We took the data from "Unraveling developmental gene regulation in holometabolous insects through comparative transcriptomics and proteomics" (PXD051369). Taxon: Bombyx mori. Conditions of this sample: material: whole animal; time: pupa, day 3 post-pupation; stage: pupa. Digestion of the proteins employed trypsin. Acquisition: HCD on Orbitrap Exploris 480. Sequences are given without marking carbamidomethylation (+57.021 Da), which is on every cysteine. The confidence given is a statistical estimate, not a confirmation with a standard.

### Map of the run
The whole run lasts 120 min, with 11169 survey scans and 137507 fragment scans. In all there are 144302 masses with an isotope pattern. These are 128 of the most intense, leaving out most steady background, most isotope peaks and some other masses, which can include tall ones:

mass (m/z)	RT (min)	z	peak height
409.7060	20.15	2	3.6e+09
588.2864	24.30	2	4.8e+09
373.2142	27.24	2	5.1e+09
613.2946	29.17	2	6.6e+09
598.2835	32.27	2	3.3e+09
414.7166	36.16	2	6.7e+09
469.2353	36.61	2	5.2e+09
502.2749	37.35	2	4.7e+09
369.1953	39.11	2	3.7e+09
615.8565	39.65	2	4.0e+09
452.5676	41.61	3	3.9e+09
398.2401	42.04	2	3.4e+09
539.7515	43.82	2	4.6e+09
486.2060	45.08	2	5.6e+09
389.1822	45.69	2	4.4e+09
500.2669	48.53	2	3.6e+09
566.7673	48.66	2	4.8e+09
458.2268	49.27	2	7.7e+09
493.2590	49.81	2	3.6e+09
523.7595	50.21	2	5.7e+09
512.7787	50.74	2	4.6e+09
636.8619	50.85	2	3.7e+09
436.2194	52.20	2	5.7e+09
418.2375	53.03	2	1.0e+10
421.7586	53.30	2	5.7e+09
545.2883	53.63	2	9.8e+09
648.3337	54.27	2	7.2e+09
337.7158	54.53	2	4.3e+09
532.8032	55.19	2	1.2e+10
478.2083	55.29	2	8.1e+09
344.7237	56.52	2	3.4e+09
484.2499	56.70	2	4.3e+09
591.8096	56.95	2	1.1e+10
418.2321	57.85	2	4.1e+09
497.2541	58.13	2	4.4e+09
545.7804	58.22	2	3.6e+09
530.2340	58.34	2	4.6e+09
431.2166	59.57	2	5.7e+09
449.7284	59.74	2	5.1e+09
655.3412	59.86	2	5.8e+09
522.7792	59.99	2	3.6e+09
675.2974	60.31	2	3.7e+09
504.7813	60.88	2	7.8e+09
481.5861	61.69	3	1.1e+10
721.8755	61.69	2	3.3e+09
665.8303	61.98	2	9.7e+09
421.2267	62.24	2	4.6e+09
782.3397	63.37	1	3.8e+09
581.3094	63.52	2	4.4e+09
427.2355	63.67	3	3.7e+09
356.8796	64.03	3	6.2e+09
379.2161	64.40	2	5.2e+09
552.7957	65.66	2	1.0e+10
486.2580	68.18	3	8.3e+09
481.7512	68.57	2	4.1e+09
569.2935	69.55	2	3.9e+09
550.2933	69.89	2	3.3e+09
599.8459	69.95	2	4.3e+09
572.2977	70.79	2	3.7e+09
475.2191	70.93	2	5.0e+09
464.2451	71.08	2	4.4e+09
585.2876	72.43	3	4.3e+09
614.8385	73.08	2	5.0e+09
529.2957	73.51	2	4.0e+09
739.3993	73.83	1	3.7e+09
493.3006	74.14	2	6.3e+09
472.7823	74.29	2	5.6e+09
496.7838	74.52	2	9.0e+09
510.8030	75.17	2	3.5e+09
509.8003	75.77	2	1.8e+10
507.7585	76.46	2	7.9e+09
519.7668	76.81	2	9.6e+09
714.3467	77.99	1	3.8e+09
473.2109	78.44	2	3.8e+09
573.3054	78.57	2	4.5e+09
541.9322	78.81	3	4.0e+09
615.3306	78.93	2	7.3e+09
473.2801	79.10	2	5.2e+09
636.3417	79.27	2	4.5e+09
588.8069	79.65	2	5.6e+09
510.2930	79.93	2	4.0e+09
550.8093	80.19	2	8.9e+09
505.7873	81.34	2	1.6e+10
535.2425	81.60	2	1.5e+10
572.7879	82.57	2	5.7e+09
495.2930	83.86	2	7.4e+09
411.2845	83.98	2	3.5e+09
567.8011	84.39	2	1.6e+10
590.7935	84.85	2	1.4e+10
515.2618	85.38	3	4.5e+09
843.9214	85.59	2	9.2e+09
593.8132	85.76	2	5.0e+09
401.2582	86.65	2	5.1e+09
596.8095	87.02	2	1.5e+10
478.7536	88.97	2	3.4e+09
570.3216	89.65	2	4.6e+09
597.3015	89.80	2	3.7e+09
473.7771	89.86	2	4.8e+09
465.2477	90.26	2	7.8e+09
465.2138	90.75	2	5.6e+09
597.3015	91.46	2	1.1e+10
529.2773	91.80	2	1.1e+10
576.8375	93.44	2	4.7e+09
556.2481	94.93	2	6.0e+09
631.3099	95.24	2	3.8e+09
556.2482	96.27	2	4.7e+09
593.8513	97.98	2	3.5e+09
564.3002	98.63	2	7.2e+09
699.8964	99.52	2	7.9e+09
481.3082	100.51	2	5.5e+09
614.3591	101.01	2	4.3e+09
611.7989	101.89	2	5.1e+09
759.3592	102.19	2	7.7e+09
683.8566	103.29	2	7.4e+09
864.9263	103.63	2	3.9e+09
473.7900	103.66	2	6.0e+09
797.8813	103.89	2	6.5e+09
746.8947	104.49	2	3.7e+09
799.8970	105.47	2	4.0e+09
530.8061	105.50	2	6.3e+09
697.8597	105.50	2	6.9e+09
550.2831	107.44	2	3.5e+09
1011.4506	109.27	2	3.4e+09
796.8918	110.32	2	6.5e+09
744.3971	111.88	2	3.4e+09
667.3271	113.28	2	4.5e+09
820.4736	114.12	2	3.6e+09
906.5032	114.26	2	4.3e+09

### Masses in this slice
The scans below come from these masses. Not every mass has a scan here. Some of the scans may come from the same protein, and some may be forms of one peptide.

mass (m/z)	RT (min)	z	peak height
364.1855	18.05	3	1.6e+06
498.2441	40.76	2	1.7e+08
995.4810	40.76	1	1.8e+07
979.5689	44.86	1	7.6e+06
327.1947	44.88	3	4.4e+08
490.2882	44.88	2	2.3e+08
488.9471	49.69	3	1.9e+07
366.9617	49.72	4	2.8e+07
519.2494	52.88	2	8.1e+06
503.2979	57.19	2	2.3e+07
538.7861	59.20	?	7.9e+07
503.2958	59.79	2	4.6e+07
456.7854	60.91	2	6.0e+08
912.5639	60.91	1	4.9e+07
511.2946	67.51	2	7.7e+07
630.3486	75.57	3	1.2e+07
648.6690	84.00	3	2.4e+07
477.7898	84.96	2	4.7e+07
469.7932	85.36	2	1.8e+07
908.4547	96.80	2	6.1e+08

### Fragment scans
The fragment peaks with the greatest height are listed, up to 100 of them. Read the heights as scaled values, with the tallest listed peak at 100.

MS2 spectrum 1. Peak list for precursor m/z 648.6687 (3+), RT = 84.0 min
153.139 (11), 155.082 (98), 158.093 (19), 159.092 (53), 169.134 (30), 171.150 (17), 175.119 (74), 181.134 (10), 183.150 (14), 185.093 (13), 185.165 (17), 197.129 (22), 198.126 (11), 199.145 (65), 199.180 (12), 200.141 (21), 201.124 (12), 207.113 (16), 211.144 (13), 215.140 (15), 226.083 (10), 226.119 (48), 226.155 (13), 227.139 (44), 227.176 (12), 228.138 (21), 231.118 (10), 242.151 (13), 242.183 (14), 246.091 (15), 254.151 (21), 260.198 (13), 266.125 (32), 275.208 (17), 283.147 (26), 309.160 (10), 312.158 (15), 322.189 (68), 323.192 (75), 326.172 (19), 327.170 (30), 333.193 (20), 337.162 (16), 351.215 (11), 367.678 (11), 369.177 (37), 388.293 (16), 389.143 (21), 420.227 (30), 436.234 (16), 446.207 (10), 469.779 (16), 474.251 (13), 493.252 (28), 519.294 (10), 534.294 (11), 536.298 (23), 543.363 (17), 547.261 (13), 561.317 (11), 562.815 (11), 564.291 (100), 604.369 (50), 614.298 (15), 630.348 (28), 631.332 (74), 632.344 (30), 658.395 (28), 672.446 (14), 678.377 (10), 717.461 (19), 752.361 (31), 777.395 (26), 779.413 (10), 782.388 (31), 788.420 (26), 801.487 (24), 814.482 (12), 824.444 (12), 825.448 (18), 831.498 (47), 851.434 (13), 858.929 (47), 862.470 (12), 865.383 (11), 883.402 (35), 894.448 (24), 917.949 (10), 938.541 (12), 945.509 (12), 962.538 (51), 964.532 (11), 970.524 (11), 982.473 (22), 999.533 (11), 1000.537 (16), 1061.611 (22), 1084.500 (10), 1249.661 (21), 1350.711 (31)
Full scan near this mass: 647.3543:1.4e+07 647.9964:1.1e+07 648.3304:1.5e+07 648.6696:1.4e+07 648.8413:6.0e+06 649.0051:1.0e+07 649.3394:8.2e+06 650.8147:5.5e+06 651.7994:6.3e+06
Peptide call: GPVDPQTGMVMNITDLKK (0.98)
Peak labels: 155.082 (b2), 226.155 (a3), 254.151 (b3), 275.208 (y2), 312.158 (internal-PVD), 327.170 (internal-PQT), 369.177 (b4), 388.293 (y3), 564.291 (y15^3), 604.369 (y5), 614.298 (internal-PQTGMV), 717.461 (y6), 752.361 (b8), 779.413 (y14-18^2), 788.420 (y14^2), 831.498 (y7), 865.383 (b9-18), 883.402 (b9), 945.509 (y8-17), 962.538 (y8), 982.473 (b10), 1061.611 (y9), 1249.661 (y11), 1350.711 (y12)

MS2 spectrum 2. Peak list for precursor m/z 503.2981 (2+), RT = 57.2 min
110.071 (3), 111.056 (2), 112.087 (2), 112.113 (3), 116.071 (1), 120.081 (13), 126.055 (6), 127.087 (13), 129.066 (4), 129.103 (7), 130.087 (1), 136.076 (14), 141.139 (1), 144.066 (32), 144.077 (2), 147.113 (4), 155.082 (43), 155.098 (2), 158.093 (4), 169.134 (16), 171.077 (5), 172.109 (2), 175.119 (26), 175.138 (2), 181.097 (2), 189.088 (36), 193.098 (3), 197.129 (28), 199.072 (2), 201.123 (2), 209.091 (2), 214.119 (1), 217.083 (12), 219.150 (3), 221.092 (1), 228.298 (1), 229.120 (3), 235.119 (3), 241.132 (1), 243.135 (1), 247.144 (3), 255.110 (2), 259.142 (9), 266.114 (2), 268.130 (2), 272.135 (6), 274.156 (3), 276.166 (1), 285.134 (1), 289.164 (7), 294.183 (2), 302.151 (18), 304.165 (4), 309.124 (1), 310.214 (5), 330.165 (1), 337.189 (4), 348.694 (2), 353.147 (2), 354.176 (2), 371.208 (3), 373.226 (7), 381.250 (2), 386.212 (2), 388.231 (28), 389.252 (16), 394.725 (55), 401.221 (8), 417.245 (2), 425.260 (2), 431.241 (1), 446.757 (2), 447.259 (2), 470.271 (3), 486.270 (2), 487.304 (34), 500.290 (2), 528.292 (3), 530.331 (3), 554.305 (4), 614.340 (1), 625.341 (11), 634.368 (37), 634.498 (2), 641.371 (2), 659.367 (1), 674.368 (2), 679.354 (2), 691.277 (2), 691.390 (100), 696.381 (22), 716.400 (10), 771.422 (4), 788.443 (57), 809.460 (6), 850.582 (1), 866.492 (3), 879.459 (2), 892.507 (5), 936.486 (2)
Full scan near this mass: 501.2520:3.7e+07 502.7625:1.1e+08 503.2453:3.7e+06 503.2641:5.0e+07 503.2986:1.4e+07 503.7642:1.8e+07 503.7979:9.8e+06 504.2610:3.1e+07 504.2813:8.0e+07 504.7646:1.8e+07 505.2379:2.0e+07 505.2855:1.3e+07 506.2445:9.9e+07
Peptide call: [+26.0157]-IGIAAEHIR (0.30)
Peak labels: 110.071 (immonium H), 112.087 (immonium R-17), 112.113 (a1), 158.093 (y1-17), 169.134 (a2), 175.119 (y1), 197.129 (b2), 304.165 (y5-18^2), 310.214 (b3), 348.694 (y6^2), 381.250 (b4), 425.260 (y3), 554.305 (y4), 625.341 (y5), 679.354 (y6-17), 696.381 (y6), 809.460 (y7), 866.492 (y8)

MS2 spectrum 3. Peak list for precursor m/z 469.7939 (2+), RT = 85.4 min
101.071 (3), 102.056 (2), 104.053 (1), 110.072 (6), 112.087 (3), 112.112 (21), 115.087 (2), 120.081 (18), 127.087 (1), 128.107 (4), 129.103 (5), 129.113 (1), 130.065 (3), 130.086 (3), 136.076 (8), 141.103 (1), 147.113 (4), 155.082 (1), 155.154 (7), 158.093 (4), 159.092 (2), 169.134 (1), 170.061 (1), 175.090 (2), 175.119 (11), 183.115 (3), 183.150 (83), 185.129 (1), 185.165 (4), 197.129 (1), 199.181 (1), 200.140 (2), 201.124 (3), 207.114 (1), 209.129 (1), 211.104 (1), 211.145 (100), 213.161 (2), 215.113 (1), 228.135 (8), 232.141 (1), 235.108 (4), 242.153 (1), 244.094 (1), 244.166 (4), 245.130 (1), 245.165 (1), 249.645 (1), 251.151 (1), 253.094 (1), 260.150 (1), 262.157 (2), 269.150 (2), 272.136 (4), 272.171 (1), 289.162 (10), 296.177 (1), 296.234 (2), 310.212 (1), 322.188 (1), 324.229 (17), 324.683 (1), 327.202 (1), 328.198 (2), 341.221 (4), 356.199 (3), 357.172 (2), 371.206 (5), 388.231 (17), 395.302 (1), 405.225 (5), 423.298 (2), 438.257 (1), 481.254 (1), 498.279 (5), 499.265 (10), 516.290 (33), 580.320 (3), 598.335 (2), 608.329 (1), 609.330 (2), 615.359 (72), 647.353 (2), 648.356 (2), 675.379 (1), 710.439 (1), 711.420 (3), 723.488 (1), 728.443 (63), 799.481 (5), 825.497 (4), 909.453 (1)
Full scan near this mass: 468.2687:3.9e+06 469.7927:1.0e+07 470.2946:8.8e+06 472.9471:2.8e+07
Peptide call: [+26.0157]-LAIVQVGGR (0.85)
Peak labels: 101.071 (immonium Q), 112.087 (immonium R-17), 112.112 (a1), 129.113 (immonium R), 158.093 (y1-17), 175.119 (y1), 183.150 (a2), 185.129 (internal-AI), 185.165 (internal-IV-28), 200.140 (internal-VQ-28), 211.145 (b2), 213.161 (internal-IV), 215.113 (y2-17), 228.135 (internal-VQ), 232.141 (y2), 272.136 (y3-17), 289.162 (y3), 296.234 (a3), 324.229 (b3), 327.202 (internal-VQV), 341.221 (internal-IVQ), 371.206 (y4-17), 388.231 (y4), 395.302 (a4), 423.298 (b4), 499.265 (y5-17), 516.290 (y5), 598.335 (y6-17), 615.359 (y6), 711.420 (y7-17), 728.443 (y7), 799.481 (y8)

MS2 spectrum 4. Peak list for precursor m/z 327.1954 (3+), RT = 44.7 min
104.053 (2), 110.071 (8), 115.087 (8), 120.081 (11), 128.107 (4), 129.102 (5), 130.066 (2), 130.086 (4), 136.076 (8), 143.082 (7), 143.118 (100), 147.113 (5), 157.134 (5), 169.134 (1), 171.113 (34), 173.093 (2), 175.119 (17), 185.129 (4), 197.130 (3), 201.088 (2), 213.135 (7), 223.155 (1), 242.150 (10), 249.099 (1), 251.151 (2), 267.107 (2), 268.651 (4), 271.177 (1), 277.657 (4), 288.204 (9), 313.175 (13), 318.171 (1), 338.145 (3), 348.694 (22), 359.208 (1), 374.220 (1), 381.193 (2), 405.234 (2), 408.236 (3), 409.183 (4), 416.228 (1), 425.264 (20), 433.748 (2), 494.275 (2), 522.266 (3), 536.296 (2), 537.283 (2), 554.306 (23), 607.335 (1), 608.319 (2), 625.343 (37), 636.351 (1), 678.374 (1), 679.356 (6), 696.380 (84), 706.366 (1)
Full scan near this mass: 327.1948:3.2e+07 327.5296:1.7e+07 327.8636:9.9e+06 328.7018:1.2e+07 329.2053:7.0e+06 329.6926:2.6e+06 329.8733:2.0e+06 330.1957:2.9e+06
Peptide call: IGIAAEHIR (0.99)
Peak labels: 110.071 (immonium H), 115.087 (internal-AA-28), 143.082 (internal-AA), 143.118 (a2), 157.134 (internal-IA-28), 171.113 (b2), 173.093 (internal-AE-28), 175.119 (y1), 185.129 (internal-IA), 201.088 (internal-AE), 213.135 (y3^2), 223.155 (internal-HI-28), 242.150 (internal-GIA), 249.099 (internal-EH-18), 251.151 (internal-HI), 267.107 (internal-EH), 268.651 (y4-18^2), 271.177 (y2-17), 277.657 (y4^2), 288.204 (y2), 313.175 (y5^2), 338.145 (internal-AEH), 348.694 (y6^2), 405.234 (y7^2), 408.236 (y3-17), 409.183 (internal-AAEH), 425.264 (y3), 433.748 (y8^2), 536.296 (y4-18), 537.283 (y4-17), 554.306 (y4), 607.335 (y5-18), 608.319 (y5-17), 625.343 (y5), 678.374 (y6-18), 679.356 (y6-17), 696.380 (y6)

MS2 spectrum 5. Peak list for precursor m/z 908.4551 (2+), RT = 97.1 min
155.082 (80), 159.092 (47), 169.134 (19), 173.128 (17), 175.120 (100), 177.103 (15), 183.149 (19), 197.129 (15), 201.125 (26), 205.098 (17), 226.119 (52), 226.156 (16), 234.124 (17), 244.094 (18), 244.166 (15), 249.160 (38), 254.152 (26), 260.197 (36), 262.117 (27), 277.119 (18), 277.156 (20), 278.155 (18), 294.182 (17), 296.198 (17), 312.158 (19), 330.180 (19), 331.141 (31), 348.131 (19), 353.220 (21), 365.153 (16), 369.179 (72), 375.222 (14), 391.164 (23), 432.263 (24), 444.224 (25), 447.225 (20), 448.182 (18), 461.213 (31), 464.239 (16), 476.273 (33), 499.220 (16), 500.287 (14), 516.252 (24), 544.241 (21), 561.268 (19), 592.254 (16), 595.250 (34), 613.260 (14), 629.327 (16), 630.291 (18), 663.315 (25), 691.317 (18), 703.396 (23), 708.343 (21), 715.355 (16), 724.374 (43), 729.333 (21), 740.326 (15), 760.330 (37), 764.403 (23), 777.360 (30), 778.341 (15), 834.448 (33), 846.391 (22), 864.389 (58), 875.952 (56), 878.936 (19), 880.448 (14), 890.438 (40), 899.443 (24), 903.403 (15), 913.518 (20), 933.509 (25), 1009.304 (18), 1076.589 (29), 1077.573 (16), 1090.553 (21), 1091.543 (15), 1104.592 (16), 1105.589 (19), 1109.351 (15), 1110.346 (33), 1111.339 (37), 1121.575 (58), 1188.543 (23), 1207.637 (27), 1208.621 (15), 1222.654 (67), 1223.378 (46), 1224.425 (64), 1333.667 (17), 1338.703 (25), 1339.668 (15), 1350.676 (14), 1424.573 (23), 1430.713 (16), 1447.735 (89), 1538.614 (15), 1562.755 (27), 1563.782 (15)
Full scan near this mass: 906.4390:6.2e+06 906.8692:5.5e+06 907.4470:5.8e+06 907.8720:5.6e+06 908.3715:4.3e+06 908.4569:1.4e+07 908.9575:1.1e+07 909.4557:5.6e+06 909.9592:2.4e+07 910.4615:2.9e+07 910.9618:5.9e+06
Relative to scan 1, the neutral mass is about 128.09 Da lighter. The peaks in common include scan 1's b2, b3 and b4. Shifted by that mass: that scan's y3 to 260.197 (y2 here), y5 to 476.273 (y4 here), y7 to 703.396 (y6 here), y8 to 834.448 (y7 here), y9 to 933.509 (y8 here).
Peptide call: GPVDPQTGMVMNITDLK (0.99)
Peak labels: 155.082 (b2), 226.156 (a3), 254.152 (b3), 260.197 (y2), 312.158 (internal-PVD), 369.179 (b4), 375.222 (y3), 476.273 (y4), 703.396 (y6), 715.355 (y13-18^2), 724.374 (y13^2), 834.448 (y7), 899.443 (parent-18^2), 933.509 (y8), 1121.575 (y10), 1333.667 (y12-17), 1350.676 (y12), 1430.713 (y13-17), 1447.735 (y13), 1562.755 (y14)

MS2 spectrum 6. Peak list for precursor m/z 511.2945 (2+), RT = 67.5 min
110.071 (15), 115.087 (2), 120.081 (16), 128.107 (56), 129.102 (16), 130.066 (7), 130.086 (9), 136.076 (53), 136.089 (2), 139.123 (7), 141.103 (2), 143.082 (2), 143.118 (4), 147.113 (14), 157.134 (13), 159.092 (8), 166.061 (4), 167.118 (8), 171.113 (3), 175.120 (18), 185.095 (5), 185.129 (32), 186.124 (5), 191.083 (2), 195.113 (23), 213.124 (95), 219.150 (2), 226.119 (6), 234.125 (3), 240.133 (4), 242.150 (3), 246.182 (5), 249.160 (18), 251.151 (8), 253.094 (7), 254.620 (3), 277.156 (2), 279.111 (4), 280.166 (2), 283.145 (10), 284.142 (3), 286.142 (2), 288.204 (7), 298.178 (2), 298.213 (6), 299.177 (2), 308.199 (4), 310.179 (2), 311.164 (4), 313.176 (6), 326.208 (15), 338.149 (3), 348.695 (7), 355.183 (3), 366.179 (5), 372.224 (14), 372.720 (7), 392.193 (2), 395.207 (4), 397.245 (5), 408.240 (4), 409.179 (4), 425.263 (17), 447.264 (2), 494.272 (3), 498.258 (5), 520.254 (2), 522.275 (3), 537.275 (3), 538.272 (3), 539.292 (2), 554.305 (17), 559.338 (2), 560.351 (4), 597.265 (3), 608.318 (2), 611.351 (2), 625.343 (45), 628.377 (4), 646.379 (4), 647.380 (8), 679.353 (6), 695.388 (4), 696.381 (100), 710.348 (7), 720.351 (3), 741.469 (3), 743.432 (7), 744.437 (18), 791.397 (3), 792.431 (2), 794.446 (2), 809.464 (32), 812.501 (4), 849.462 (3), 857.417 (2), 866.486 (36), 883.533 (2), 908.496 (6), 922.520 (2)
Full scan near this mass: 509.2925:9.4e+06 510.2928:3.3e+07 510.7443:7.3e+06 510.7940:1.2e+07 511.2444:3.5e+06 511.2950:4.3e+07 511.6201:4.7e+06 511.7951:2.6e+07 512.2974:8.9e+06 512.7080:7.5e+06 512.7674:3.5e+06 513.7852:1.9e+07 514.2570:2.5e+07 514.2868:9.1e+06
Against scan 4, the neutral mass is about 42.01 Da heavier. Recurring here: scan 4's y1, y2, y3, y4, y5, y5^2, y6 and y6^2. Moved by the same mass: that scan's b2 to 213.124.
Peptide call: [+42.0106]-IGIAAEHIR (0.85)
Peak labels: 110.071 (immonium H), 115.087 (internal-AA-28), 128.107 (a1), 143.082 (internal-AA), 143.118 (internal-GI-28), 171.113 (internal-GI), 175.120 (y1), 185.129 (a2), 195.113 (b2-18), 213.124 (b2), 242.150 (internal-GIA), 251.151 (internal-HI), 288.204 (y2), 298.213 (a3), 308.199 (b3-18), 313.176 (y5^2), 326.208 (b3), 338.149 (internal-AEH), 348.695 (y6^2), 397.245 (b4), 408.240 (y3-17), 425.263 (y3), 537.275 (y4-17), 554.305 (y4), 608.318 (y5-17), 625.343 (y5), 679.353 (y6-17), 696.381 (y6), 792.431 (y7-17), 809.464 (y7), 849.462 (y8-17), 866.486 (y8)

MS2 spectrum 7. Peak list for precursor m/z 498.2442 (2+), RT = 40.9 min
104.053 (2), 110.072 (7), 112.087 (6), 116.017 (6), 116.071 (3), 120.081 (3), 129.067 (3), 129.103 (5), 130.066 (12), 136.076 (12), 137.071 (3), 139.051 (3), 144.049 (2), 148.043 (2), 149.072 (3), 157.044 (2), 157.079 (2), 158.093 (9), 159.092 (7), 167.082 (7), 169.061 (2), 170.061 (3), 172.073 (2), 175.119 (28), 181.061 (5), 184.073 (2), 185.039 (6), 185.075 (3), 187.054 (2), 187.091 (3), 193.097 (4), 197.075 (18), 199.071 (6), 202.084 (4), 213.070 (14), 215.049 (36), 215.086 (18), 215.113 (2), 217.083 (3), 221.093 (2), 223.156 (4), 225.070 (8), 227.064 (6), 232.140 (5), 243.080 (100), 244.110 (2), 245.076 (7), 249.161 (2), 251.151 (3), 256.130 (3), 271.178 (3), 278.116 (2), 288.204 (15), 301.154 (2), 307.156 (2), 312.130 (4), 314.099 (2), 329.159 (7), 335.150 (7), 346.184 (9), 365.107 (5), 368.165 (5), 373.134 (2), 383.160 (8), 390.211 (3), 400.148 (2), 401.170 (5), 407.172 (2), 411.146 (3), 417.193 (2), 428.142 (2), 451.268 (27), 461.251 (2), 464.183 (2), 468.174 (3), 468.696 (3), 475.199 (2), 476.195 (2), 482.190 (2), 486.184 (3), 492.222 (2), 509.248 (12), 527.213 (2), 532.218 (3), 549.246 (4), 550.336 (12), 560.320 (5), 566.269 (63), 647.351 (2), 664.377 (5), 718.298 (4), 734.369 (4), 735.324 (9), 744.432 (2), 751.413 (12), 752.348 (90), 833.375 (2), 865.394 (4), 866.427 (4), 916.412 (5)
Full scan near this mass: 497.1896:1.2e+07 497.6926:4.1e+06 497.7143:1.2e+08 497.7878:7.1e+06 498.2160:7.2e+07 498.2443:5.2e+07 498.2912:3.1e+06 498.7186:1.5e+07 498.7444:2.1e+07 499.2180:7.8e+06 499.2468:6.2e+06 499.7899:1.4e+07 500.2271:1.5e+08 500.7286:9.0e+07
Peptide call: EDSNVYIR (0.99)
Peak labels: 112.087 (immonium R-17), 136.076 (immonium Y), 158.093 (y1-17), 175.119 (y1), 217.083 (a2), 227.064 (b2-18), 245.076 (b2), 271.178 (y2-17), 288.204 (y2), 314.099 (b3-18), 428.142 (b4-18), 451.268 (y3), 527.213 (b5-18), 550.336 (y4), 647.351 (y5-17), 664.377 (y5), 751.413 (y6)

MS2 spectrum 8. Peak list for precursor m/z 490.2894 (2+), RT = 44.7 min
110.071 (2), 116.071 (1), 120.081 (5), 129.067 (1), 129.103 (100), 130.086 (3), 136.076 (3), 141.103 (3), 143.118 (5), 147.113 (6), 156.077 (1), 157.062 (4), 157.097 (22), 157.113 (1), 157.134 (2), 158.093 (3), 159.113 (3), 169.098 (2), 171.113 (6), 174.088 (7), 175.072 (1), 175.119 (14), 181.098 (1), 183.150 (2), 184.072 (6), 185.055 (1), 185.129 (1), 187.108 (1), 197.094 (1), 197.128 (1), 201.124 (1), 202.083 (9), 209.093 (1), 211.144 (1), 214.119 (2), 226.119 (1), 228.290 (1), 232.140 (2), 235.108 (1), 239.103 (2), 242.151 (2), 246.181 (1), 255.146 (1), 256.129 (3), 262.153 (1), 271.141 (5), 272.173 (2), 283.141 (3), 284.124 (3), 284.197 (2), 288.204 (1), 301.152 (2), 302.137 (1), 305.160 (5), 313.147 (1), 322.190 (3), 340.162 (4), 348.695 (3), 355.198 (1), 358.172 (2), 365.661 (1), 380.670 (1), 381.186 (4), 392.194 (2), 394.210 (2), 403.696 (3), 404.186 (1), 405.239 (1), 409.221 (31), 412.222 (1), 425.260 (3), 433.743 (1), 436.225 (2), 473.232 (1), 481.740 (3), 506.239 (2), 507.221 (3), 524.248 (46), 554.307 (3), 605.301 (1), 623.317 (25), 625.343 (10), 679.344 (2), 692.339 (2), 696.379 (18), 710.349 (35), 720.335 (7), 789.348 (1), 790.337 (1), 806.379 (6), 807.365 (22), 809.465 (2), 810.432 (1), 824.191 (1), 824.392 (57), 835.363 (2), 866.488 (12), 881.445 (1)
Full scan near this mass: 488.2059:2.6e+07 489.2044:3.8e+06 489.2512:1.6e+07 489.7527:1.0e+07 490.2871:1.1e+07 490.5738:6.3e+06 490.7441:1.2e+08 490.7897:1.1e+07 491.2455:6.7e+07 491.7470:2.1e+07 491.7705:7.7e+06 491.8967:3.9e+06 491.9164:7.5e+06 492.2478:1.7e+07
The same neutral mass as scan 4, at another charge and at about the same time. Shared peaks include scan 4's y2, y3, y4, y5, y6, y6^2, y7^2 and y8^2.
Peptide call: IGIAAEHIR (0.90)
Peak labels: 110.071 (immonium H), 143.118 (a2), 158.093 (y1-17), 171.113 (b2), 175.119 (y1), 284.197 (b3), 288.204 (y2), 348.695 (y6^2), 405.239 (y7^2), 425.260 (y3), 433.743 (y8^2), 554.307 (y4), 625.343 (y5), 696.379 (y6), 809.465 (y7), 866.488 (y8)

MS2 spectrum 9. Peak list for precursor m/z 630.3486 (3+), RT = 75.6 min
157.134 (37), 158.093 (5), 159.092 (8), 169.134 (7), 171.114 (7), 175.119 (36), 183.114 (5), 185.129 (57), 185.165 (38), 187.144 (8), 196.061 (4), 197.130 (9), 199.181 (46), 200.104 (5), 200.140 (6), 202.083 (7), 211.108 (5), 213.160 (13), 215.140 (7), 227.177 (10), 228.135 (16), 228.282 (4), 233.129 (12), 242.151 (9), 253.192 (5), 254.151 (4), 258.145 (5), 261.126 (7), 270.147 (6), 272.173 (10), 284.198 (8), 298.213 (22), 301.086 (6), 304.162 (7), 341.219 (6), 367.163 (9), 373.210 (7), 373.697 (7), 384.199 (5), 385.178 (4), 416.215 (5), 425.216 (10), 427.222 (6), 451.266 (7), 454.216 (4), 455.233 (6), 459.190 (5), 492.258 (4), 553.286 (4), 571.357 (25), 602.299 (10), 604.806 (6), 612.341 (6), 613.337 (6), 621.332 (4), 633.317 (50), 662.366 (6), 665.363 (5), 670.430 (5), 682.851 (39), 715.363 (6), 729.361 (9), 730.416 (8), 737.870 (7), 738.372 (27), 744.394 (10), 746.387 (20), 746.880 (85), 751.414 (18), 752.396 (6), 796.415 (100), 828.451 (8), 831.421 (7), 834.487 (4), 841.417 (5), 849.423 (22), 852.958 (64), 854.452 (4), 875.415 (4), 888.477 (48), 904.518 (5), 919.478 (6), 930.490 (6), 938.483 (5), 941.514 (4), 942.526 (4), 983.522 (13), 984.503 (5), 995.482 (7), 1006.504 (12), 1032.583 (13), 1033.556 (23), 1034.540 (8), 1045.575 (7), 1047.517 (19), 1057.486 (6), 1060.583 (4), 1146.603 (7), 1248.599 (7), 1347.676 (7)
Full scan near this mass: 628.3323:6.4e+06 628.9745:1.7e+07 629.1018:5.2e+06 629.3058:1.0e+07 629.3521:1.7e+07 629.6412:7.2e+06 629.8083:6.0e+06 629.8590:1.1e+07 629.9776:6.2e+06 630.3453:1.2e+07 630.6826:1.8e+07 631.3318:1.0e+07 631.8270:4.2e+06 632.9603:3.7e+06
Against scan 7, the neutral mass is about 893.55 Da heavier. The peaks in common include that scan's y1, y3 and y6.
Peptide call: LAIVQVGGREDSNVYIR (0.99)
Peak labels: 157.134 (a2), 158.093 (y1-17), 175.119 (y1), 185.129 (b2), 185.165 (internal-IV-28), 200.140 (internal-VQ-28), 202.083 (internal-SN), 213.160 (internal-IV), 228.135 (internal-VQ), 284.198 (internal-AIV), 298.213 (b3), 341.219 (internal-IVQ), 451.266 (y3), 604.806 (y10^2), 613.337 (b12^2), 633.317 (y11^2), 682.851 (y12^2), 737.870 (y13-18^2), 738.372 (y13-17^2), 746.880 (y13^2), 751.414 (y6), 796.415 (y14^2), 852.958 (y15^2), 888.477 (y16^2), 995.482 (y8), 1248.599 (y11-17), 1347.676 (y12-17)

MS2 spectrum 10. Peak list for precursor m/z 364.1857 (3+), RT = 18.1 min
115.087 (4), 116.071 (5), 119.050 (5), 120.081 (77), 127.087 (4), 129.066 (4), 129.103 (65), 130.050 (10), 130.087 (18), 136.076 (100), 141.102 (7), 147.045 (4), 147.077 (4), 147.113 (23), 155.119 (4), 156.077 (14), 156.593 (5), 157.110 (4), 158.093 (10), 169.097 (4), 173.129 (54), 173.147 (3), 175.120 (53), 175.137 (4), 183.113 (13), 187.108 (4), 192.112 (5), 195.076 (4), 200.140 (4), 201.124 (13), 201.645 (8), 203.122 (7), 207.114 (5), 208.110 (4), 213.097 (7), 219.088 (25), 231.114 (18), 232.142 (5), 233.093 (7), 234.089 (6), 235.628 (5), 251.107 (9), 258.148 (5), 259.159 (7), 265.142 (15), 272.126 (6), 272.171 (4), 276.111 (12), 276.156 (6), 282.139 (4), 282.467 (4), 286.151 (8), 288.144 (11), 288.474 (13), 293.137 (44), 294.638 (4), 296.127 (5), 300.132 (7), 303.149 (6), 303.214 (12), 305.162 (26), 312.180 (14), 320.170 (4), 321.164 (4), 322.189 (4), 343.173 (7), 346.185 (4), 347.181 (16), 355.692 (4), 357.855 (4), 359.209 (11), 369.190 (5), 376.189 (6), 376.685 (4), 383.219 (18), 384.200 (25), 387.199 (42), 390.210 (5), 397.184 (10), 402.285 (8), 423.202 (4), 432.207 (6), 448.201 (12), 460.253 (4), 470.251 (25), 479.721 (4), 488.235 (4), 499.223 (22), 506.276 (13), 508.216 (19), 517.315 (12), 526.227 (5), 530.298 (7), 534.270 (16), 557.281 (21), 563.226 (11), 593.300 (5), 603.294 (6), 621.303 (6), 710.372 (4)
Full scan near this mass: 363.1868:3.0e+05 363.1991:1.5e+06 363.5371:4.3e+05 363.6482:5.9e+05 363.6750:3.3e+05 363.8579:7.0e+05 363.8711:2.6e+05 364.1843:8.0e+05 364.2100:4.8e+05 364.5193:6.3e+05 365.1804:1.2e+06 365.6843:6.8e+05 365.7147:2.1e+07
Peptide call: RETFSSAHR (0.99)
Peak labels: 120.081 (immonium F), 156.593 (y2^2), 157.110 (y1-18), 158.093 (y1-17), 175.120 (y1), 192.112 (y3^2), 235.628 (y4^2), 286.151 (b2), 312.180 (y2), 359.209 (a3), 369.190 (b3-18), 383.219 (y3), 387.199 (b3), 470.251 (y4), 506.276 (a4), 534.270 (b4), 557.281 (y5), 603.294 (b5-18), 621.303 (b5)

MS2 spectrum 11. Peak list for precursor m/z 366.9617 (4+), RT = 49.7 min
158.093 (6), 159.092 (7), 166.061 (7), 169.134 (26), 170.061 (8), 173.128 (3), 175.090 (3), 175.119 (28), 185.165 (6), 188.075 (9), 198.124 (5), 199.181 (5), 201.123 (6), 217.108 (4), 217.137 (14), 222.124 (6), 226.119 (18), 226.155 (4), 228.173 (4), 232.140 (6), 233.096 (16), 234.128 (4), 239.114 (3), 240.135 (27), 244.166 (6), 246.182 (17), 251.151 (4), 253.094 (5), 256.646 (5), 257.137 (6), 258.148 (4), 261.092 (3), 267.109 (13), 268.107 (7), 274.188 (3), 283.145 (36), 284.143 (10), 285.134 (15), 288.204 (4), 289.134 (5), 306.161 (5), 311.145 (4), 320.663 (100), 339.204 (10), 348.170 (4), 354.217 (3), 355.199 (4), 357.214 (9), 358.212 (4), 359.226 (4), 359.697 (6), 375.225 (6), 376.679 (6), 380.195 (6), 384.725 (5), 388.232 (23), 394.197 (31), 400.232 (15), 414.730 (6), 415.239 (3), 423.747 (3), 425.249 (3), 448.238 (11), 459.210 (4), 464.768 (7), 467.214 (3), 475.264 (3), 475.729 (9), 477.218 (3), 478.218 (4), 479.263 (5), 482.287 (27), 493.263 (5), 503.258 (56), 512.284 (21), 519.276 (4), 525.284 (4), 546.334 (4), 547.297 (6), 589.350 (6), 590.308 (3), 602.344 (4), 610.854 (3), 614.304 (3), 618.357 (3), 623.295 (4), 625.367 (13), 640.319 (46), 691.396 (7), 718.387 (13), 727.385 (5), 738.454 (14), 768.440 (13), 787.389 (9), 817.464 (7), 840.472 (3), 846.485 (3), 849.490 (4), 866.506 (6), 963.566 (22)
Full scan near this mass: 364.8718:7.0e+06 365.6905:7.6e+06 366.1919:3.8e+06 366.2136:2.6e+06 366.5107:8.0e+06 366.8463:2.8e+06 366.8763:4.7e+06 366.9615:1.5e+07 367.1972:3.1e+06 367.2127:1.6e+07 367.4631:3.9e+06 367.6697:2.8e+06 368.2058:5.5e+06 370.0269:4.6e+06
Peptide call: IMEKPQLLHEVK (0.99)
Peak labels: 217.137 (a2), 228.173 (y2-18), 246.182 (y2), 256.646 (y4^2), 357.214 (y3-18), 375.225 (y3), 425.249 (y7-17^2), 482.287 (y8^2), 512.284 (y4), 546.334 (y9^2), 602.344 (y10-17^2), 610.854 (y10^2), 625.367 (y5), 727.385 (b6), 738.454 (y6), 840.472 (b7), 849.490 (y7-17), 866.506 (y7), 963.566 (y8)

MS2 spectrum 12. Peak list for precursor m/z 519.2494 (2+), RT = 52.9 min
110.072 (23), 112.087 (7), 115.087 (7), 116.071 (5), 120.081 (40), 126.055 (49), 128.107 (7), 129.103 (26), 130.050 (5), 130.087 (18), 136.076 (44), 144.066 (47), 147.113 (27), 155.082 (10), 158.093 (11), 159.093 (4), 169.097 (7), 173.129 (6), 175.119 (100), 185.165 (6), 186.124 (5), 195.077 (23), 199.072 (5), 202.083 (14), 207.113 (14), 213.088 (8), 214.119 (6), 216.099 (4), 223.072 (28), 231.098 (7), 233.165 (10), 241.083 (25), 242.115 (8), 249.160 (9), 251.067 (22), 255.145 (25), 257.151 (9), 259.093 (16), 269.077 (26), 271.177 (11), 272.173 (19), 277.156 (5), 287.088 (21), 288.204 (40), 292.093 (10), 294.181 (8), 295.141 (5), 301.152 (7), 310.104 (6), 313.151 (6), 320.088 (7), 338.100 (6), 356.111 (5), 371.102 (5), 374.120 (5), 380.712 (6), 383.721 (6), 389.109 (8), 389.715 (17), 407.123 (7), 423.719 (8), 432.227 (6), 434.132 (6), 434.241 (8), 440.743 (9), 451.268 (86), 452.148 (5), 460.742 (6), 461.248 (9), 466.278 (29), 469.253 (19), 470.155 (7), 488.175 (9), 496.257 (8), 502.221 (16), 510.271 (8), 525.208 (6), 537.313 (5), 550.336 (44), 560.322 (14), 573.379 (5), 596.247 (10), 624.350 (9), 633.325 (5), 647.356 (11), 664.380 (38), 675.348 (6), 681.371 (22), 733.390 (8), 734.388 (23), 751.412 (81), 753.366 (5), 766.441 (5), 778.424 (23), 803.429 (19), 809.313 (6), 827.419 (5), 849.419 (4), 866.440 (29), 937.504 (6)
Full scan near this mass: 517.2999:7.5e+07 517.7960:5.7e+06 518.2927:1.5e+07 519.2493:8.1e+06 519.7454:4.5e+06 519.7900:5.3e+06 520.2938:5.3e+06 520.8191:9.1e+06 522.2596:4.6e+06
Relative to scan 7, this peptide measures about 42.01 Da heavier. The peaks in common include that scan's y1, y2, y3, y4, y5 and y6. Shifted by that mass: scan 7's b2 to 287.088.
Peptide call: [+42.0106]-EDSNVYIR (0.90)
Peak labels: 112.087 (immonium R-17), 136.076 (immonium Y), 144.066 (a1), 158.093 (y1-17), 175.119 (y1), 186.124 (internal-NV-28), 202.083 (internal-SN), 214.119 (internal-NV), 249.160 (internal-YI-28), 259.093 (a2), 269.077 (b2-18), 271.177 (y2-17), 277.156 (internal-YI), 287.088 (b2), 288.204 (y2), 301.152 (internal-SNV), 356.111 (b3-18), 374.120 (b3), 434.241 (y3-17), 451.268 (y3), 470.155 (b4-18), 550.336 (y4), 647.356 (y5-17), 664.380 (y5), 734.388 (y6-17), 751.412 (y6), 849.419 (y7-17), 866.440 (y7)

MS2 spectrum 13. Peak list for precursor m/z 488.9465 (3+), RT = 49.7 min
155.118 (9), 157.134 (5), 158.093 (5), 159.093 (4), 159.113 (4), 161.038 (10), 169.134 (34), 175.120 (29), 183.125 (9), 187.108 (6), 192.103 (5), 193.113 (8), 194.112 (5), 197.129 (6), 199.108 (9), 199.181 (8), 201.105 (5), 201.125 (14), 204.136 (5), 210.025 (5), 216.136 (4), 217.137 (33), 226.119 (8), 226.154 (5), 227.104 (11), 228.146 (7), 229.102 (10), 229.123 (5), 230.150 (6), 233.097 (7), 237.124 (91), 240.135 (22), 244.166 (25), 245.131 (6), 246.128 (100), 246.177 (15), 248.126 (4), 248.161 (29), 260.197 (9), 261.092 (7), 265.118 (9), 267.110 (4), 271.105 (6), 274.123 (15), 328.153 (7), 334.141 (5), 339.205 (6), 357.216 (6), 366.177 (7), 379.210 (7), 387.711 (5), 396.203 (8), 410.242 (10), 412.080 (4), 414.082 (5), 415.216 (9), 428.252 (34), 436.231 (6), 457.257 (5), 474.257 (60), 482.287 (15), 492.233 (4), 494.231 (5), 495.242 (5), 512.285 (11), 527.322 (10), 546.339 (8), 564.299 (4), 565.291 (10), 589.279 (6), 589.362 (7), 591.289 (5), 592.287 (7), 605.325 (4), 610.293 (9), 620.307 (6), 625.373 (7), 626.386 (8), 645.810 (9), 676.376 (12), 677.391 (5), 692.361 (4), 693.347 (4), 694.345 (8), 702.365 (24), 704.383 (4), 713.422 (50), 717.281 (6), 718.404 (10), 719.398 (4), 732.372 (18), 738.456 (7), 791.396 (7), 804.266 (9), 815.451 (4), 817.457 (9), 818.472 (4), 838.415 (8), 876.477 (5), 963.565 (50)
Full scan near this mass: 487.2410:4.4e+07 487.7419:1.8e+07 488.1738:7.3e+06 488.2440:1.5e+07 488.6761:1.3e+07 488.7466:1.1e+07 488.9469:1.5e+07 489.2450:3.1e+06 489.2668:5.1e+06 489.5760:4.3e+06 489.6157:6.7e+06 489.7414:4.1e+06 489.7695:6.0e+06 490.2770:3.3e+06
The same neutral mass as scan 11, at another charge and at about the same time. The peaks in common include scan 11's y2, y4, y5, y6, y8, y8^2 and y9^2.
Peptide call: IMEKPQLLHEVK (0.90)
Peak labels: 217.137 (a2), 245.131 (b2), 246.177 (y2), 357.216 (y3-18), 482.287 (y8^2), 512.285 (y4), 546.339 (y9^2), 625.373 (y5), 676.376 (y11^2), 738.456 (y6), 963.565 (y8)

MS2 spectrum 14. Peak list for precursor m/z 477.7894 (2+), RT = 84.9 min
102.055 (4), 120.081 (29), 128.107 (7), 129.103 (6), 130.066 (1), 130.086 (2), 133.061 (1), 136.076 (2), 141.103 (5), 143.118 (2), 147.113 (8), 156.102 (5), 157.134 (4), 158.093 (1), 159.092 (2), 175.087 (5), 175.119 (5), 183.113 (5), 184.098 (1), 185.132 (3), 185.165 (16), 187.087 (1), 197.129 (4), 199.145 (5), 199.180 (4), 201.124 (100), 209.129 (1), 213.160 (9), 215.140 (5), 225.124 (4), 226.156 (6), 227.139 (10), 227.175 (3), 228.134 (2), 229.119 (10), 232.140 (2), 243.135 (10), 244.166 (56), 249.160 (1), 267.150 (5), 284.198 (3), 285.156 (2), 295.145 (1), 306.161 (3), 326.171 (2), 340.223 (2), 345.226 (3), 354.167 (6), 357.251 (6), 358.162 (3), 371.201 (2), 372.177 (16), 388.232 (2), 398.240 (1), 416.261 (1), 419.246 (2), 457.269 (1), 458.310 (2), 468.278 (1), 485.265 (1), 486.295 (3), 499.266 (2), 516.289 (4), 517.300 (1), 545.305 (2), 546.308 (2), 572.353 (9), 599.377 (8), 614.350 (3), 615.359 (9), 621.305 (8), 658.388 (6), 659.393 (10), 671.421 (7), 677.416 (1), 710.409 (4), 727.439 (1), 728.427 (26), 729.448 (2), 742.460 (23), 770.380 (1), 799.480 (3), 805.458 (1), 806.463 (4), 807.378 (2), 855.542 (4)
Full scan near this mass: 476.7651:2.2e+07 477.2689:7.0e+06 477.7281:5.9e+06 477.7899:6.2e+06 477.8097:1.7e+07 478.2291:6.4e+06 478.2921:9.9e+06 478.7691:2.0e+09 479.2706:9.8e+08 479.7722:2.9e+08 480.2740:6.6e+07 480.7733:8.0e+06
Peptide call: [+42.0106]-LAIVQVGGR (0.40)
Peak labels: 128.107 (a1), 156.102 (b1), 158.093 (y1-17), 175.119 (y1), 199.145 (a2), 209.129 (b2-18), 227.139 (b2), 232.140 (y2), 340.223 (b3), 371.201 (y4-17), 388.232 (y4), 499.266 (y5-17), 516.289 (y5), 615.359 (y6), 799.480 (y8)

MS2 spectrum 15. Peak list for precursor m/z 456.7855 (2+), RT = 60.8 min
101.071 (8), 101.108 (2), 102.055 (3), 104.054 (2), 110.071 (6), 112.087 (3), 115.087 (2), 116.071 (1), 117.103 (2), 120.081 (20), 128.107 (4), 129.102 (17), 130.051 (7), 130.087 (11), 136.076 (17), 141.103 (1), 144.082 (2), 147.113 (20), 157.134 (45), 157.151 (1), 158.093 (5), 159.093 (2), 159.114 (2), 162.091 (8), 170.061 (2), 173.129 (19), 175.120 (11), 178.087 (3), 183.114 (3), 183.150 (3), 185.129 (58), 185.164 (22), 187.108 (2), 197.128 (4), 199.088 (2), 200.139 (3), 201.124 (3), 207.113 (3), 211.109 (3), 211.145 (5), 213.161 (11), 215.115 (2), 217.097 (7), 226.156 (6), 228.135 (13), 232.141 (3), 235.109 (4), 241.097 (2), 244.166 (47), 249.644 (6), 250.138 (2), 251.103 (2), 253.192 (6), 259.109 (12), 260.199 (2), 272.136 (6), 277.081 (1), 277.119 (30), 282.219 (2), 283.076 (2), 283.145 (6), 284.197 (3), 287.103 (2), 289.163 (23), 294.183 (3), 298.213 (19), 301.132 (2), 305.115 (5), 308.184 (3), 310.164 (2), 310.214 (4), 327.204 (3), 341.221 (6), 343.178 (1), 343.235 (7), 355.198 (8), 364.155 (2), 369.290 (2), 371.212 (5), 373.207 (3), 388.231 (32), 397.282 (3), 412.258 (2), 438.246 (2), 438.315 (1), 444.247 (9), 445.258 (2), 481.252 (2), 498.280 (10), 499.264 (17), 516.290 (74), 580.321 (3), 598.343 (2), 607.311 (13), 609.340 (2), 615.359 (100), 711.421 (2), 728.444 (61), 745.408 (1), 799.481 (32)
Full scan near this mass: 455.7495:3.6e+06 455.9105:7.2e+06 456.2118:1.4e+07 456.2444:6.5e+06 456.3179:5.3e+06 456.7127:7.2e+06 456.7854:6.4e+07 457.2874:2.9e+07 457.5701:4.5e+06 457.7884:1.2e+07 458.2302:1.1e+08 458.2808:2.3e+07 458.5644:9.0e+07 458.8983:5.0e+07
Compared with scan 3, this peptide measures about 26.02 Da lighter. Recurring here: scan 3's y1, y2, y3, y4, y5, y6, y7 and y8. Moved by the same mass: scan 3's b2 to 185.129, b3 to 298.213, b4 to 397.282.
Peptide call: LAIVQVGGR (0.99)
Peak labels: 101.071 (immonium Q), 112.087 (immonium R-17), 157.134 (a2), 158.093 (y1-17), 175.120 (y1), 185.129 (b2), 185.164 (internal-IV-28), 200.139 (internal-VQ-28), 213.161 (internal-IV), 215.115 (y2-17), 228.135 (internal-VQ), 232.141 (y2), 250.138 (y5-17^2), 272.136 (y3-17), 284.197 (internal-AIV), 289.163 (y3), 298.213 (b3), 308.184 (y6^2), 327.204 (internal-VQV), 341.221 (internal-IVQ), 369.290 (a4), 388.231 (y4), 397.282 (b4), 412.258 (internal-AIVQ), 499.264 (y5-17), 516.290 (y5), 615.359 (y6), 711.421 (y7-17), 728.444 (y7), 799.481 (y8)

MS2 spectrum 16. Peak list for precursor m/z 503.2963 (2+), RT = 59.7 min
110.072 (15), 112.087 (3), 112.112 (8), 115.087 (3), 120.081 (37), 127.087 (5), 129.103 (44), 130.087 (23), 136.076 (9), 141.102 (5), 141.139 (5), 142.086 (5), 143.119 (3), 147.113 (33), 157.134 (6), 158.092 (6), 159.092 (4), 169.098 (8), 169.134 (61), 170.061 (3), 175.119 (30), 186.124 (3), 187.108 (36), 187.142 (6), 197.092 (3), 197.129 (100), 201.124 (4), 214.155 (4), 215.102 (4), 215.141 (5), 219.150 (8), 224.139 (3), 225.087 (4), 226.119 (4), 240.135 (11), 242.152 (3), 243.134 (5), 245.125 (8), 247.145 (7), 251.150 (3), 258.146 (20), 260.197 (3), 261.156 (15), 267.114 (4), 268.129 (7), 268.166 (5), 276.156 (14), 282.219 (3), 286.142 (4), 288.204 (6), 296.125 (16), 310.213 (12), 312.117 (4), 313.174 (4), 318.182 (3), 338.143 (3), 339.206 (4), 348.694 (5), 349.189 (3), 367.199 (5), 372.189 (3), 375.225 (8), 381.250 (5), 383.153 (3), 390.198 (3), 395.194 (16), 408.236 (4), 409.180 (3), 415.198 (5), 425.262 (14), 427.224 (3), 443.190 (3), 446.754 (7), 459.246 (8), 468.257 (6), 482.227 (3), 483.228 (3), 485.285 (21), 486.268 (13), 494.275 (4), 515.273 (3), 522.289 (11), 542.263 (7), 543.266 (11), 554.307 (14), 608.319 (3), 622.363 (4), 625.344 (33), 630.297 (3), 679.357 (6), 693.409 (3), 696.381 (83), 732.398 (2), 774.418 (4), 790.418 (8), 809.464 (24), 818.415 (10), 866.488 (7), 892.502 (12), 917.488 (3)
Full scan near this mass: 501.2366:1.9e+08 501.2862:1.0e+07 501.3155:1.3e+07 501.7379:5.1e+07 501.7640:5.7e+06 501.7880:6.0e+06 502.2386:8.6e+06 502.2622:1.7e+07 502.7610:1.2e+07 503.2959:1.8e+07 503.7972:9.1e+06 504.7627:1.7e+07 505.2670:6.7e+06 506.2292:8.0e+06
Compared with scan 4, this peptide measures about 26.01 Da heavier. Shared peaks include that scan's y1, y2, y3, y4, y5, y5^2, y6 and y6^2. Shifted by that mass: scan 4's b2 to 197.129.
Peptide call: [+26.0157]-IGIAAEHIR (0.60)
Peak labels: 110.072 (immonium H), 112.087 (immonium R-17), 112.112 (a1), 158.092 (y1-17), 169.134 (a2), 175.119 (y1), 197.129 (b2), 242.152 (internal-GIA), 251.150 (internal-HI), 282.219 (a3), 288.204 (y2), 310.213 (b3), 313.174 (y5^2), 348.694 (y6^2), 381.250 (b4), 408.236 (y3-17), 425.262 (y3), 554.307 (y4), 608.319 (y5-17), 625.344 (y5), 679.357 (y6-17), 696.381 (y6), 809.464 (y7), 866.488 (y8)

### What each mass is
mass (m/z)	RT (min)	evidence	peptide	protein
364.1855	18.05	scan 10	RETFSSAHR	6-pyruvoyl tetrahydrobiopterin synthase (Q2F6C9)
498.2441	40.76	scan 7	EDSNVYIR	C-1-tetrahydrofolate synthase, cytoplasmic (A0A8R1WIE0)
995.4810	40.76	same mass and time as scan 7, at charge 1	EDSNVYIR	C-1-tetrahydrofolate synthase, cytoplasmic (A0A8R1WIE0)
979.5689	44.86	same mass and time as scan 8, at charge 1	IGIAAEHIR	C-1-tetrahydrofolate synthase, cytoplasmic (A0A8R1WIE0)
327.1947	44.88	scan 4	IGIAAEHIR	C-1-tetrahydrofolate synthase, cytoplasmic (A0A8R1WIE0)
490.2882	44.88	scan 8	IGIAAEHIR	C-1-tetrahydrofolate synthase, cytoplasmic (A0A8R1WIE0)
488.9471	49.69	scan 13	IMEKPQLLHEVK	6-pyruvoyl tetrahydrobiopterin synthase (Q2F6C9)
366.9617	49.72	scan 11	IMEKPQLLHEVK	6-pyruvoyl tetrahydrobiopterin synthase (Q2F6C9)
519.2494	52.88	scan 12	[+42.0106]-EDSNVYIR	C-1-tetrahydrofolate synthase, cytoplasmic (A0A8R1WIE0)
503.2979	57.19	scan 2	[+26.0157]-IGIAAEHIR (only a guess)	C-1-tetrahydrofolate synthase, cytoplasmic (A0A8R1WIE0), if the peptide is right
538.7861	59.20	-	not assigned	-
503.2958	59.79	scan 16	[+26.0157]-IGIAAEHIR (uncertain)	C-1-tetrahydrofolate synthase, cytoplasmic (A0A8R1WIE0), if the peptide is right
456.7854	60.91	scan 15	LAIVQVGGR	C-1-tetrahydrofolate synthase, cytoplasmic (A0A8R1WIE0)
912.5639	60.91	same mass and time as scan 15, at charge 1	LAIVQVGGR	C-1-tetrahydrofolate synthase, cytoplasmic (A0A8R1WIE0)
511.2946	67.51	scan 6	[+42.0106]-IGIAAEHIR	C-1-tetrahydrofolate synthase, cytoplasmic (A0A8R1WIE0)
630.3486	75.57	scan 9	LAIVQVGGREDSNVYIR	C-1-tetrahydrofolate synthase, cytoplasmic (A0A8R1WIE0)
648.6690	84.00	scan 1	GPVDPQTGMVMNITDLKK	6-pyruvoyl tetrahydrobiopterin synthase (Q2F6C9)
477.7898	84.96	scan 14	[+42.0106]-LAIVQVGGR (only a guess)	C-1-tetrahydrofolate synthase, cytoplasmic (A0A8R1WIE0), if the peptide is right
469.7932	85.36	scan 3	[+26.0157]-LAIVQVGGR	C-1-tetrahydrofolate synthase, cytoplasmic (A0A8R1WIE0)
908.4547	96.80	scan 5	GPVDPQTGMVMNITDLK	6-pyruvoyl tetrahydrobiopterin synthase (Q2F6C9)

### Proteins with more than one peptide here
- Scans 1, 5, 10, 11 and 13: 4 peptides of 6-pyruvoyl tetrahydrobiopterin synthase (692791, Q2F6C9). These scans cover residues 12-20, 56-73 and 116-127 of its 167 residues.
- Scans 3, 4, 6, 7, 8, 9, 12 and 15: 4 peptides of C-1-tetrahydrofolate synthase, cytoplasmic (101743494, A0A8R1WIE0). These scans cover residues 37-53 and 62-70 of its 933 residues. Scans 2, 14 and 16 may belong here too.